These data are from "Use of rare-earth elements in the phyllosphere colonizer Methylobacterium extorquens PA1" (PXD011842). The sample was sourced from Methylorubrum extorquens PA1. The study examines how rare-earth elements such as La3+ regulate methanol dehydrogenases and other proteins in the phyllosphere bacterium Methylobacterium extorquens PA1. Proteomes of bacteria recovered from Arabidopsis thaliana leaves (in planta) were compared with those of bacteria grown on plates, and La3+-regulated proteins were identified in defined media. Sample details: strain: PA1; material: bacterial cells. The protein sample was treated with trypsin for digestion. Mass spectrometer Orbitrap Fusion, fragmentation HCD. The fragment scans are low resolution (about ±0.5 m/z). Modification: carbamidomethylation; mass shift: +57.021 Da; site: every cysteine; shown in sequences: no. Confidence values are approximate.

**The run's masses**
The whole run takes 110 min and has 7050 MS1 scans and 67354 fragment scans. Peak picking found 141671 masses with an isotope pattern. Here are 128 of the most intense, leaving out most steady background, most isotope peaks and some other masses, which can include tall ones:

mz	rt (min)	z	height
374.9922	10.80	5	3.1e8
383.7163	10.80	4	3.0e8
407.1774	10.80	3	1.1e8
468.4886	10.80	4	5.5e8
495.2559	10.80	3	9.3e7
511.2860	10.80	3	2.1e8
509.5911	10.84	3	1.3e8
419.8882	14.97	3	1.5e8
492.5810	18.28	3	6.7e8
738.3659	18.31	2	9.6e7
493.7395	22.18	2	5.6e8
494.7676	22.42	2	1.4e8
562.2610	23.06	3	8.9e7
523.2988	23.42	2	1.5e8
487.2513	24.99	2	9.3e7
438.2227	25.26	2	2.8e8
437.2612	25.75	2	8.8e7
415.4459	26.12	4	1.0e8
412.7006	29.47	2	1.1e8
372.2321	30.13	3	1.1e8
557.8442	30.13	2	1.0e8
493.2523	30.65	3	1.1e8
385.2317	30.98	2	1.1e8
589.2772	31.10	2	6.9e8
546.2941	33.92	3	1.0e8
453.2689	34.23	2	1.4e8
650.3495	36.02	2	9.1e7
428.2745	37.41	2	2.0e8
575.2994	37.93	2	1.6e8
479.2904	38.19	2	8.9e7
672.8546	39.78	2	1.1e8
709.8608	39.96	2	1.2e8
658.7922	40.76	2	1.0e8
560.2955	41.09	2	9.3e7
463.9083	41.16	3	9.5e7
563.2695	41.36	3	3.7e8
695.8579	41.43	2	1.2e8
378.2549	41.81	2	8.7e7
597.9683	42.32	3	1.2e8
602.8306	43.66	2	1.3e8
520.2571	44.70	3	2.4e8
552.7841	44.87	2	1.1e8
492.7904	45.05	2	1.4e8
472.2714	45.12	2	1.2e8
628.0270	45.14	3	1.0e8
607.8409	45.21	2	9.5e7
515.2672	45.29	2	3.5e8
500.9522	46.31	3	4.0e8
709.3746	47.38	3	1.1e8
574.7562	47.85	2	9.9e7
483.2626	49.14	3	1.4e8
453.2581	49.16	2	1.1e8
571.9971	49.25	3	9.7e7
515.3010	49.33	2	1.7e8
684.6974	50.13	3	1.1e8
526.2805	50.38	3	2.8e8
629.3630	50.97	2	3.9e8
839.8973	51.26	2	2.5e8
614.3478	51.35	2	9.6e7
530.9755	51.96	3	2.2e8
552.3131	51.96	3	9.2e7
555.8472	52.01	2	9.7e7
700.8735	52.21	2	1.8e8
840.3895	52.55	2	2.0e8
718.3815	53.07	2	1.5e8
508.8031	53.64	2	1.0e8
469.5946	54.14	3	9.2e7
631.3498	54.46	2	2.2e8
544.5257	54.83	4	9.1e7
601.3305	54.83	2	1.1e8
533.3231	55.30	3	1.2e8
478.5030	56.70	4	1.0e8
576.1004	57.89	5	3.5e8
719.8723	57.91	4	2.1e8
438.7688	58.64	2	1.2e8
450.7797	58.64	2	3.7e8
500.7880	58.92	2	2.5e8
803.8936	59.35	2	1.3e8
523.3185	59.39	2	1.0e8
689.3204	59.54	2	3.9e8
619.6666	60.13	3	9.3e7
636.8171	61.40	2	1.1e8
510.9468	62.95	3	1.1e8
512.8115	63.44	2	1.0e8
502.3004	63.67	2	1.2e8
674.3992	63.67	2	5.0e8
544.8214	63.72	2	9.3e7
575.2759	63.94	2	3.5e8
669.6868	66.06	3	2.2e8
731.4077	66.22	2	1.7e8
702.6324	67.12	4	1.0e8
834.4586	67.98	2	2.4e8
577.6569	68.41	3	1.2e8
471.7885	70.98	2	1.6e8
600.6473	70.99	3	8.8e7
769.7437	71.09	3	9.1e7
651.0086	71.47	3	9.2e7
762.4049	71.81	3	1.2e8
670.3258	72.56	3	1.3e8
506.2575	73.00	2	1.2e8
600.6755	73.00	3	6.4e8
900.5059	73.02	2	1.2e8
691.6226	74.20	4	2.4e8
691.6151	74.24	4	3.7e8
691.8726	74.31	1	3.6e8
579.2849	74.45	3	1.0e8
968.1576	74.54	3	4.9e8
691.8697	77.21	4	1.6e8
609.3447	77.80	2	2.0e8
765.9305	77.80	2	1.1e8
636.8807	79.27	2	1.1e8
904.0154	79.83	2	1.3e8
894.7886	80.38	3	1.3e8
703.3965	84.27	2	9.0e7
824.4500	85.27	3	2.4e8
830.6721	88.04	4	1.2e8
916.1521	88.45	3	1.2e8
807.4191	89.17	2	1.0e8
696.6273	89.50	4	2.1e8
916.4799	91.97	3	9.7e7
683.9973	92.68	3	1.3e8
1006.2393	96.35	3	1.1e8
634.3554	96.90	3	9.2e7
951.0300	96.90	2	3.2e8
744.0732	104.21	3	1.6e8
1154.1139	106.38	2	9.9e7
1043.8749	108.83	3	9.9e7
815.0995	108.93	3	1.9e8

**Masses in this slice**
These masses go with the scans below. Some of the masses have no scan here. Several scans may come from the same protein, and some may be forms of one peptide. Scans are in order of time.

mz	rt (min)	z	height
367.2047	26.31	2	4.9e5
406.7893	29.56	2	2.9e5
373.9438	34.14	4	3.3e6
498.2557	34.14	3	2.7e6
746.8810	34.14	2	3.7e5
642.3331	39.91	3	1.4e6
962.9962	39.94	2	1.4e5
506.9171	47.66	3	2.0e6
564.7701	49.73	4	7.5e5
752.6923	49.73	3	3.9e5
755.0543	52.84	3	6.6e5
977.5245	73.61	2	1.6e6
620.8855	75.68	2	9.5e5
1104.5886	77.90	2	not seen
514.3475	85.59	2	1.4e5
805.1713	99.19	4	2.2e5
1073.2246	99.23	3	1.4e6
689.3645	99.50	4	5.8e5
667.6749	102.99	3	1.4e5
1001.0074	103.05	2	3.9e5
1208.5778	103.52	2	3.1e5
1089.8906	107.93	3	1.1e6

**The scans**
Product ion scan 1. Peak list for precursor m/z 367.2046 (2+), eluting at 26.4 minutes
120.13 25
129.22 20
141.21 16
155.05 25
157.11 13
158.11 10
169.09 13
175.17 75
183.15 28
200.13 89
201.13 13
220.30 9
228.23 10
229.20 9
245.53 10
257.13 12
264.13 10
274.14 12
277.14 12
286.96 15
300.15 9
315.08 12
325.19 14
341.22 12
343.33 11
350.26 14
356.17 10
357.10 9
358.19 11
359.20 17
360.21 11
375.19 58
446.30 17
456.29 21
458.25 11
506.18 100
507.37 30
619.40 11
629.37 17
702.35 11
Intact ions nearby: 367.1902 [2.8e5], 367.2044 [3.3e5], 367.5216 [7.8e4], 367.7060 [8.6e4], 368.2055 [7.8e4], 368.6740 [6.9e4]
First choice: GGLM(ox)LAR 0.70
From: MT-A70 family protein (Modular protein) (TK0001_3214, A0A2N9AR51, Methylorubrum extorquens), if the peptide is right
Fragment assignments: 157.11 is y1-18, 175.17 is y1, 200.13 is a3, 228.23 is b3 or y2-18, 341.22 is y3-18, 358.19 is p-18^2, 359.20 is y3, 375.19 is b4, 506.18 is y4, 507.37 is y4 iso1, 619.40 is y5

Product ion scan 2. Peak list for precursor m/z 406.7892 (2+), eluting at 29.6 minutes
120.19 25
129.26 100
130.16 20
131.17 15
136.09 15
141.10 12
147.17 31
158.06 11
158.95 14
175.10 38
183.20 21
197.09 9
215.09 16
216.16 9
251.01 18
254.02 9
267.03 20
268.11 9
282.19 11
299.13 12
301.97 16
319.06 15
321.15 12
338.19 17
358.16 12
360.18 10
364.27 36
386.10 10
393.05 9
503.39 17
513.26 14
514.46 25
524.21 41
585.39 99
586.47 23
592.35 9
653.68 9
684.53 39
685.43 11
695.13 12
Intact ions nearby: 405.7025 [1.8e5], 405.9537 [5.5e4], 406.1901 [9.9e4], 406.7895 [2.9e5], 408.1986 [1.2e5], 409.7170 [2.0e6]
First choice: KVALLIR 0.99
From: GDP-mannose pyrophosphatase (BK022_18115, A0A1S1P303, Methylorubrum extorquens)
Fragment assignments: 158.06 is y1-17, 175.10 is y1, 282.19 is b3-17, 299.13 is b3, 514.46 is y4, 585.39 is y5, 586.47 is y5 iso1, 684.53 is y6, 685.43 is y6 iso1

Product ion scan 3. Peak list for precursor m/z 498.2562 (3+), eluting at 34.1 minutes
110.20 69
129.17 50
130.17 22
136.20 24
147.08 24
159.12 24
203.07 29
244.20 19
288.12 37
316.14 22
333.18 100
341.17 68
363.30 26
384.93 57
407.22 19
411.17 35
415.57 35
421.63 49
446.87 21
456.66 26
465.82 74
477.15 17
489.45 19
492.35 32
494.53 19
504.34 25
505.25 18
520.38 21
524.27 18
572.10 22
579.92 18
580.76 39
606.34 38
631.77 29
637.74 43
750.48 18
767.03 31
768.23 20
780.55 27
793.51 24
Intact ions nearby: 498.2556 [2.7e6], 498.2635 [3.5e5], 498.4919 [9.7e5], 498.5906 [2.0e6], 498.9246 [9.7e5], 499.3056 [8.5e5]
First choice: TEHGLVLHTGDWK 0.99
From: Putative hydrolase, metallo-beta-lactamase superfamily (KEC54_06100, A0A1P8QJK5, Methylorubrum extorquens)
Fragment assignments: 110.20 is immonium H, 129.17 is y1-18, 147.08 is y1, 159.12 is immonium W, 203.07 is a2, 316.14 is y2-17, 333.18 is y2, 363.30 is y6-18^2, 407.22 is b4-18, 421.63 is y11^3, 492.35 is p-18^3, 520.38 is b5-18, 580.76 is b11^2, 606.34 is y5, 631.77 is y11^2, 750.48 is b7

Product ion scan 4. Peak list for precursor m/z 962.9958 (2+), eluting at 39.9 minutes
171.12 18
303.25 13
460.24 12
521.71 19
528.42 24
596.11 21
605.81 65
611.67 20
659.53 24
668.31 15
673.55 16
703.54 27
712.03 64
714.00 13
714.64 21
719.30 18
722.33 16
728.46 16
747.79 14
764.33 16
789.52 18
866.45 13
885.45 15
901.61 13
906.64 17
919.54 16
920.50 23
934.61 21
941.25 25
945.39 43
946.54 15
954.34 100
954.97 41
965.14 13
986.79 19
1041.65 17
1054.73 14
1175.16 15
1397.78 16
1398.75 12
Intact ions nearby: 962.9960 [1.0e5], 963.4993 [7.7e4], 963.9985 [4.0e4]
First choice: NTGTEPDRLTGAAIPQAGR 0.90
From: DUF1775 domain-containing protein (KEC54_08050, A0AAX3WMQ2, Methylorubrum extorquens)
Fragment assignments: 303.25 is y3, 605.81 is y12^2, 712.03 is y14^2, 747.79 is b15^2, 941.25 is y10, 954.34 is p-18^2, 954.97 is p-17^2, 1054.73 is y11, 1397.78 is b14, 1398.75 is b14 iso1

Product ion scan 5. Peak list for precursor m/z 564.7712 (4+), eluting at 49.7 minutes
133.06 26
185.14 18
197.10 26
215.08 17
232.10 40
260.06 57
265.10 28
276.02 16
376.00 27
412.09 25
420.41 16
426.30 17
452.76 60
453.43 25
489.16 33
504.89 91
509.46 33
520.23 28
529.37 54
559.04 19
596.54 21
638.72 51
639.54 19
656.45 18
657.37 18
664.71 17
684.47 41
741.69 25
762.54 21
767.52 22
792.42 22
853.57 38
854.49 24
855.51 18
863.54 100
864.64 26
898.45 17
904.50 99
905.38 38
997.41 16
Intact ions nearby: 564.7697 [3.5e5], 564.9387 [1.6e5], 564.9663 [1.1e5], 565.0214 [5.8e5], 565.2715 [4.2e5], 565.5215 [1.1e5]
First choice: EIEDHGEAVCVLPYDPERK 0.90
From: GDP-mannose pyrophosphatase (BK022_18115, A0A1S1P303, Methylorubrum extorquens)
Fragment assignments: 215.08 is a2, 265.10 is y4^2, 426.30 is y10^3, 452.76 is y7^2, 509.46 is y8^2, 529.37 is y4, 559.04 is y9^2, 638.72 is y10^2, 792.42 is b7-18, 904.50 is y7, 905.38 is y7 iso1

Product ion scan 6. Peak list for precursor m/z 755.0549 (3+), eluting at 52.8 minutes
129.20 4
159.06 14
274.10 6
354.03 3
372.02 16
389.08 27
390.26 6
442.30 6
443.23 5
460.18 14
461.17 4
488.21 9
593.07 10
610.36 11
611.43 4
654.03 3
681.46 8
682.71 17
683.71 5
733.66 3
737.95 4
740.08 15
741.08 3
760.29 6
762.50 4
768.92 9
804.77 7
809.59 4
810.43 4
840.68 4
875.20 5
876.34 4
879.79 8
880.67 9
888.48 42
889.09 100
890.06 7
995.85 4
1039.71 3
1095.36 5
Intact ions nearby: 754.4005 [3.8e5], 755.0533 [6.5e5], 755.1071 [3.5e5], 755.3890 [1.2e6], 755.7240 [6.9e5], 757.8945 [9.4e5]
First choice: WSDVPAEN(deam)GNAQALKAPAPAVR 0.85 / WSDVPAENGN(deam)AQALKAPAPAVR 0.10
Too few site-determining ions to place the modification firmly.
From: DUF1775 domain-containing protein (KEC54_08050, A0AAX3WMQ2, Methylorubrum extorquens)
Fragment assignments, taking the likeliest candidate: 159.06 is immonium W, 389.08 is b3, 390.26 is b3 iso1, 442.30 is y4, 460.18 is a4, 488.21 is b4, 593.07 is y18^3, 610.36 is y6, 611.43 is y6 iso1, 654.03 is y13^2, 681.46 is y7, 682.71 is y14^2, 740.08 is y15^2, 809.59 is y8, 879.79 is y18-18^2 or y18-17^2, 888.48 is y18^2

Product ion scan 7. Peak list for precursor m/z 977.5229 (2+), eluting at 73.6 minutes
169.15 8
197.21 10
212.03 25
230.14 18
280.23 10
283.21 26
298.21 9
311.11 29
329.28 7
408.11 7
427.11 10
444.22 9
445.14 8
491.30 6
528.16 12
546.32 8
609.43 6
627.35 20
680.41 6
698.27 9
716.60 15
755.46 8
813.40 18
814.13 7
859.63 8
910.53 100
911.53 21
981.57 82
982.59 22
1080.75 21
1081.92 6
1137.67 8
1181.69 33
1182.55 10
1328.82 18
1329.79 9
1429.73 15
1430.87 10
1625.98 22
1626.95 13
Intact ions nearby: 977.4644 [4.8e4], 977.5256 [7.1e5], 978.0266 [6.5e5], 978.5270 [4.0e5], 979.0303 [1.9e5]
First choice: AGTVPVTFTVAPIGAQGPDR 0.99
From: DUF1775 domain-containing protein (KEC54_08050, A0AAX3WMQ2, Methylorubrum extorquens)
Fragment assignments: 212.03 is b3-18, 230.14 is b3, 311.11 is b4-18, 329.28 is b4, 408.11 is b5-18, 427.11 is y4-17, 444.22 is y4, 491.30 is y10^2, 609.43 is b7-17, 755.46 is b8-18, 813.40 is y8, 910.53 is y9, 911.53 is y9 iso1, 981.57 is y10, 982.59 is y10 iso1, 1080.75 is y11, 1081.92 is y11 iso1, 1181.69 is y12, 1182.55 is y12 iso1, 1328.82 is y13, 1329.79 is y13 iso1, 1429.73 is y14, 1430.87 is y14 iso1, 1625.98 is y16, 1626.95 is y16 iso1

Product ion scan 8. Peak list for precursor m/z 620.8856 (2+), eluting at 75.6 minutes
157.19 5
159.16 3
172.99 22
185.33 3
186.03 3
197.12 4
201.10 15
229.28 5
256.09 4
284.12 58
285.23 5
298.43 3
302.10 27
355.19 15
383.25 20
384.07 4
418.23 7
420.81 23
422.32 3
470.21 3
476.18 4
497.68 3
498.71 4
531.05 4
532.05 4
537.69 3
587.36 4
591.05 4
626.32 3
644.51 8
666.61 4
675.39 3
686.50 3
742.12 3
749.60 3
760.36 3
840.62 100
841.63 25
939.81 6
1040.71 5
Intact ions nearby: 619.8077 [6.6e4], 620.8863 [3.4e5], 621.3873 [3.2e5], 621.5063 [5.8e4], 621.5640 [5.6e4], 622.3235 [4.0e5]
First choice: SLTVPVILGSVR 0.99
From: NAD(P)H-dependent oxidoreductase (KEC54_13350, A0AAX3WPH6, Methylorubrum extorquens)
Fragment assignments: 157.19 is y1-18, 172.99 is a2, 201.10 is b2, 284.12 is b3-18, 302.10 is b3, 383.25 is b4-18, 384.07 is b4-18 iso1, 418.23 is y4, 420.81 is y8^2, 626.32 is y6-18, 644.51 is y6, 840.62 is y8, 841.63 is y8 iso1, 1040.71 is y10

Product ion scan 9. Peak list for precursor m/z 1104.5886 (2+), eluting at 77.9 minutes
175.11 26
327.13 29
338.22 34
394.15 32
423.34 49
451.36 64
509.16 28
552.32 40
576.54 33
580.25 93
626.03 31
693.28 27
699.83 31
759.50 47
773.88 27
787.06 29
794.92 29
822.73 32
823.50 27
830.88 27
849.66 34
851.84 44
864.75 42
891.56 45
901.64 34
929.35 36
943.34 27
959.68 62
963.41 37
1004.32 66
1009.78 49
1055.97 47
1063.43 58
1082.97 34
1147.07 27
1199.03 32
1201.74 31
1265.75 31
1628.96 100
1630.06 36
First choice: LSHLEPVSTVWSLPGISTER 0.90
From: GDP-mannose pyrophosphatase (BK022_18115, A0A1S1P303, Methylorubrum extorquens)
Fragment assignments: 175.11 is y1, 338.22 is b3, 423.34 is a4, 451.36 is b4, 580.25 is b5, 759.50 is y7, 773.88 is b14^2, 959.68 is y9, 1628.96 is y15, 1630.06 is y15 iso1

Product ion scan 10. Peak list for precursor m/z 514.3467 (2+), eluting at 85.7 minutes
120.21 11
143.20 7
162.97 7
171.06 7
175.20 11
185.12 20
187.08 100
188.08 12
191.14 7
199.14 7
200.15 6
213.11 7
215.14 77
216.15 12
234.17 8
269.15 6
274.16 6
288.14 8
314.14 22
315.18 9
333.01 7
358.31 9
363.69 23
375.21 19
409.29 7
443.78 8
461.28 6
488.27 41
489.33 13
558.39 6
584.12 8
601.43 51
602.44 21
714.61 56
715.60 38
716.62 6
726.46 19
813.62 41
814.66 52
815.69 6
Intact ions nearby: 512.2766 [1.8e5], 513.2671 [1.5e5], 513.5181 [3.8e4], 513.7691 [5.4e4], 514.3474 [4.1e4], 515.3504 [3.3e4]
First choice: TLVLLLSLR 0.99
From: GDP-mannose pyrophosphatase (BK022_18115, A0A1S1P303, Methylorubrum extorquens)
Fragment assignments: 175.20 is y1, 187.08 is a2, 215.14 is b2, 288.14 is y2, 314.14 is b3, 375.21 is y3, 409.29 is b4-18, 488.27 is y4, 489.33 is y4 iso1, 601.43 is y5, 602.44 is y5 iso1, 714.61 is y6, 813.62 is y7

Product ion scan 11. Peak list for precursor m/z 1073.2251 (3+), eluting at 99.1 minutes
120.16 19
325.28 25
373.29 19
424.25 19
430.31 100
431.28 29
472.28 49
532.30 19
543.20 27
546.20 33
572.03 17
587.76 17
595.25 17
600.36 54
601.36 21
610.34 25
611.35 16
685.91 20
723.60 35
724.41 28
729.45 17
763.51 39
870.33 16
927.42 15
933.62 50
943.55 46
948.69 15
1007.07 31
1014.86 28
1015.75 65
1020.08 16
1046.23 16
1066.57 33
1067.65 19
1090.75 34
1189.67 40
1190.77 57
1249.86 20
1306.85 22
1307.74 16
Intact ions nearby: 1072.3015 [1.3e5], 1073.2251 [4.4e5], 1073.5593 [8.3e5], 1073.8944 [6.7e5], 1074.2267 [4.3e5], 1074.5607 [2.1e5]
First choice: TTRQDELVFVPLGGVGEIGMNAGLYGIGPEK 0.90
From: Putative hydrolase, metallo-beta-lactamase superfamily (KEC54_06100, A0A1P8QJK5, Methylorubrum extorquens)
Fragment assignments: 120.16 is immonium F, 373.29 is y3, 430.31 is y4, 431.28 is y4 iso1, 472.28 is b8^2, 543.20 is y5, 546.20 is b9^2, 595.25 is b10^2, 600.36 is y6, 601.36 is y6 iso1, 763.51 is y7, 933.62 is y9, 943.55 is b8, 1014.86 is y21^2, 1090.75 is b9, 1189.67 is b10, 1249.86 is y12, 1306.85 is y13, 1307.74 is y13 iso1

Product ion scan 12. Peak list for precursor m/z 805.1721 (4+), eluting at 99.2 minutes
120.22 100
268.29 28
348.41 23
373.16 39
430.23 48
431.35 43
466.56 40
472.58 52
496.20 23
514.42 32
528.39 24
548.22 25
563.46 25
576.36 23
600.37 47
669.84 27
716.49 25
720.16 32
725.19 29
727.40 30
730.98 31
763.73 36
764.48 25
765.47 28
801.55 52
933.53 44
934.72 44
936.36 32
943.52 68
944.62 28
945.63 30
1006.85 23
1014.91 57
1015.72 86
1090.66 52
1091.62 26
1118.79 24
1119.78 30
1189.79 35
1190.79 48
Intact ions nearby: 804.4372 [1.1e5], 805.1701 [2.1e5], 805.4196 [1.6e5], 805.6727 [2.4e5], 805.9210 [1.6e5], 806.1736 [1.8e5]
The same neutral mass as scan 11, at another charge and at about the same time. The peaks in common include scan 11's b8^2, b9, b10, y3, y4, y6, y9 and y21^2.
First choice: TTRQDELVFVPLGGVGEIGMNAGLYGIGPEK 0.90
From: Putative hydrolase, metallo-beta-lactamase superfamily (KEC54_06100, A0A1P8QJK5, Methylorubrum extorquens)
Fragment assignments: 120.22 is immonium F, 373.16 is y3, 430.23 is y4, 472.58 is b8^2, 600.37 is y6, 933.53 is y9, 943.52 is b8, 944.62 is b8 iso1, 1014.91 is y21^2, 1090.66 is b9, 1091.62 is b9 iso1, 1118.79 is y11, 1189.79 is b10

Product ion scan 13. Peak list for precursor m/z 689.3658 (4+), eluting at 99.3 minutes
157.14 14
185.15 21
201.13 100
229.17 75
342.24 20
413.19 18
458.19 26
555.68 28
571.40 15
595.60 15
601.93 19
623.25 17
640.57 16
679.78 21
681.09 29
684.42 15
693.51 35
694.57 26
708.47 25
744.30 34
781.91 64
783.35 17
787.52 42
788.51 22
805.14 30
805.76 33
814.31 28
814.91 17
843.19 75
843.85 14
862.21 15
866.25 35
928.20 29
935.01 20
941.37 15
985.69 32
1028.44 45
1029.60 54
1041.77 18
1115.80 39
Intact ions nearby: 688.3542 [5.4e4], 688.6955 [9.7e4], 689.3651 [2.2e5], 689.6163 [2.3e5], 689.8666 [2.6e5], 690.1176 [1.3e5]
First choice: DLLAIFITHAHEDHIGAISELWPR 0.99
From: Putative hydrolase, metallo-beta-lactamase superfamily (KEC54_06100, A0A1P8QJK5, Methylorubrum extorquens)
Fragment assignments: 157.14 is y1-18, 201.13 is a2, 229.17 is b2, 342.24 is b3, 413.19 is b4, 458.19 is y3, 571.40 is y4, 595.60 is b16^3, 787.52 is y6, 788.51 is y6 iso1, 805.14 is y21^3, 843.19 is y22^3, 866.25 is y15^2, 928.20 is b17^2, 1028.44 is y9 or b19^2, 1041.77 is y18^2

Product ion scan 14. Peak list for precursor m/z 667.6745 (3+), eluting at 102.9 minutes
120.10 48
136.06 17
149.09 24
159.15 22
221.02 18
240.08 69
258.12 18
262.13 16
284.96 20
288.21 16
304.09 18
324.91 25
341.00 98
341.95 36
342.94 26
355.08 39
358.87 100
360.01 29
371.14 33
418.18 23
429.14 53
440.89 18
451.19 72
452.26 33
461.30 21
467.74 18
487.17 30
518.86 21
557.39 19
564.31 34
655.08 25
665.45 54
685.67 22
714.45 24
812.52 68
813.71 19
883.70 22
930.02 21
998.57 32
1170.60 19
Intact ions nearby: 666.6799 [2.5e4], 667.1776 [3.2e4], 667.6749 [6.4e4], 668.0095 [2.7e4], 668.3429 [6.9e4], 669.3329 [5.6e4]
First choice: GTVIGGFAGATADAFTLFER 0.99
From: ATP-dependent protease subunit HslV (hslV, A9W0F2, Methylorubrum extorquens)
Fragment assignments: 120.10 is immonium F, 159.15 is b2, 258.12 is b3, 304.09 is y2, 451.19 is y3, 564.31 is y4, 665.45 is y5, 685.67 is y13^2, 812.52 is y6, 813.71 is y6 iso1, 883.70 is y7, 998.57 is y8, 1170.60 is y10

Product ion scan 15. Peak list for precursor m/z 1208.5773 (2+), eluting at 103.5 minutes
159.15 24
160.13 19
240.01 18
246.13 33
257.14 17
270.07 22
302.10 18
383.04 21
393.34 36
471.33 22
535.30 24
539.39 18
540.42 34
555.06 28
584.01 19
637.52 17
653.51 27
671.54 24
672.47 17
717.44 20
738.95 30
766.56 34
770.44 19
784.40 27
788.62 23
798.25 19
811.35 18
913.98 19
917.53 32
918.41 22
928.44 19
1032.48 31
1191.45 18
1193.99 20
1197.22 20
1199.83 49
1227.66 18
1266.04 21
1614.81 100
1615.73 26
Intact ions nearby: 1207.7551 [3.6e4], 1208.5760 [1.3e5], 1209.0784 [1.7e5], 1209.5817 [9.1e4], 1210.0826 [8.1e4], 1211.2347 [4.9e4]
First choice: ITWSGGSLPDEQIDEFTFFAR 0.90
From: DUF1775 domain-containing protein (KEC54_08050, A0AAX3WMQ2, Methylorubrum extorquens)
Fragment assignments: 159.15 is immonium W, 246.13 is y2, 393.34 is y3, 471.33 is b4-17, 540.42 is y4, 637.52 is y10^2, 671.54 is b7-18, 770.44 is y6-18, 784.40 is b8-18, 788.62 is y6, 917.53 is y7, 918.41 is y7 iso1, 1032.48 is y8, 1199.83 is p-18^2, 1614.81 is y13, 1615.73 is y13 iso1

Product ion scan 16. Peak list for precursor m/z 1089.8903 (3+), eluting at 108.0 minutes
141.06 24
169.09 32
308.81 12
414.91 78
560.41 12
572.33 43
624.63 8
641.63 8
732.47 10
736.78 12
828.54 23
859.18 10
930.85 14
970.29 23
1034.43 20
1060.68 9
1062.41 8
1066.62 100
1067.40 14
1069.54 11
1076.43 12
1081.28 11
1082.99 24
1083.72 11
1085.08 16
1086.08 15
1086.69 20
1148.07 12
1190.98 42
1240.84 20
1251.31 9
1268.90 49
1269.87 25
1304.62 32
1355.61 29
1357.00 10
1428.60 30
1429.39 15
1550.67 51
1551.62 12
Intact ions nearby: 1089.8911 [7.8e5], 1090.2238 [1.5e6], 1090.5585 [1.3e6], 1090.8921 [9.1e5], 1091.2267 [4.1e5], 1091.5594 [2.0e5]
First choice: APPFFTAGVTDLLEVPAGLLDEADPDEGVRR 0.90
From: GDP-mannose pyrophosphatase (BK022_18115, A0A1S1P303, Methylorubrum extorquens)
Fragment assignments: 141.06 is a2, 169.09 is b2, 308.81 is y5^2, 414.91 is y7^2, 560.41 is b5, 572.33 is y10^2, 732.47 is b7, 828.54 is y7 or b16^2, 1066.62 is y30^3, 1082.99 is y20^2, 1190.98 is y22^2, 1268.90 is y24^2, 1304.62 is y25^2, 1428.60 is y27^2, 1550.67 is y29^2

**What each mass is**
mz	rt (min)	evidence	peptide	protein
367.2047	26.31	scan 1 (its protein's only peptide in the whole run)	GGLM(ox)LAR (uncertain)	MT-A70 family protein (Modular protein) (A0A2N9AR51), if the peptide is right (rests on one peptide)
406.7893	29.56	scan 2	KVALLIR	GDP-mannose pyrophosphatase (A0A1S1P303)
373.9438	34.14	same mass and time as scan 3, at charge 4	TEHGLVLHTGDWK	Putative hydrolase, metallo-beta-lactamase superfamily (A0A1P8QJK5)
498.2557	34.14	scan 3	TEHGLVLHTGDWK	Putative hydrolase, metallo-beta-lactamase superfamily (A0A1P8QJK5)
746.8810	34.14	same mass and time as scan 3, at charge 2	TEHGLVLHTGDWK	Putative hydrolase, metallo-beta-lactamase superfamily (A0A1P8QJK5)
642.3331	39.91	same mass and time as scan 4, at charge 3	NTGTEPDRLTGAAIPQAGR	DUF1775 domain-containing protein (A0AAX3WMQ2)
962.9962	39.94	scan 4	NTGTEPDRLTGAAIPQAGR	DUF1775 domain-containing protein (A0AAX3WMQ2)
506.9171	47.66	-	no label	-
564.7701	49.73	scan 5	EIEDHGEAVCVLPYDPERK	GDP-mannose pyrophosphatase (A0A1S1P303)
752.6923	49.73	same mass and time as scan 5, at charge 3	EIEDHGEAVCVLPYDPERK	GDP-mannose pyrophosphatase (A0A1S1P303)
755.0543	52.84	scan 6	WSDVPAEN(deam)GNAQALKAPAPAVR (site uncertain)	DUF1775 domain-containing protein (A0AAX3WMQ2)
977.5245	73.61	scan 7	AGTVPVTFTVAPIGAQGPDR	DUF1775 domain-containing protein (A0AAX3WMQ2)
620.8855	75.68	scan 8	SLTVPVILGSVR	NAD(P)H-dependent oxidoreductase (A0AAX3WPH6)
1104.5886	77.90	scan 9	LSHLEPVSTVWSLPGISTER	GDP-mannose pyrophosphatase (A0A1S1P303)
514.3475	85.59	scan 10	TLVLLLSLR	GDP-mannose pyrophosphatase (A0A1S1P303)
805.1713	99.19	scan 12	TTRQDELVFVPLGGVGEIGMNAGLYGIGPEK	Putative hydrolase, metallo-beta-lactamase superfamily (A0A1P8QJK5)
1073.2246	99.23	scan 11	TTRQDELVFVPLGGVGEIGMNAGLYGIGPEK	Putative hydrolase, metallo-beta-lactamase superfamily (A0A1P8QJK5)
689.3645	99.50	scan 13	DLLAIFITHAHEDHIGAISELWPR	Putative hydrolase, metallo-beta-lactamase superfamily (A0A1P8QJK5)
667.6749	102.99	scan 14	GTVIGGFAGATADAFTLFER	hslV
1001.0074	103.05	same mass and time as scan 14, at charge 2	GTVIGGFAGATADAFTLFER	hslV
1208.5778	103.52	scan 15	ITWSGGSLPDEQIDEFTFFAR	DUF1775 domain-containing protein (A0AAX3WMQ2)
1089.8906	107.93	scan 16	APPFFTAGVTDLLEVPAGLLDEADPDEGVRR	GDP-mannose pyrophosphatase (A0A1S1P303)

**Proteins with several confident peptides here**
- Scans 2, 5, 9, 10 and 16: 5 peptides of GDP-mannose pyrophosphatase (BK022_18115, A0A1S1P303, Methylorubrum extorquens). These scans cover residues 34-58, 62-92, 102-121 and 172-180 of its 188 residues.
- Scans 3, 11, 12 and 13: 3 peptides of Putative hydrolase, metallo-beta-lactamase superfamily (KEC54_06100, A0A1P8QJK5, Methylorubrum extorquens). These scans cover residues 2-32, 70-93 and 158-170 of its 557 residues.
- Scans 4, 6, 7 and 15: 4 peptides of DUF1775 domain-containing protein (KEC54_08050, A0AAX3WMQ2, Methylorubrum extorquens). These scans cover residues 116-136, 162-183, 240-258 and 321-340 of its 362 residues.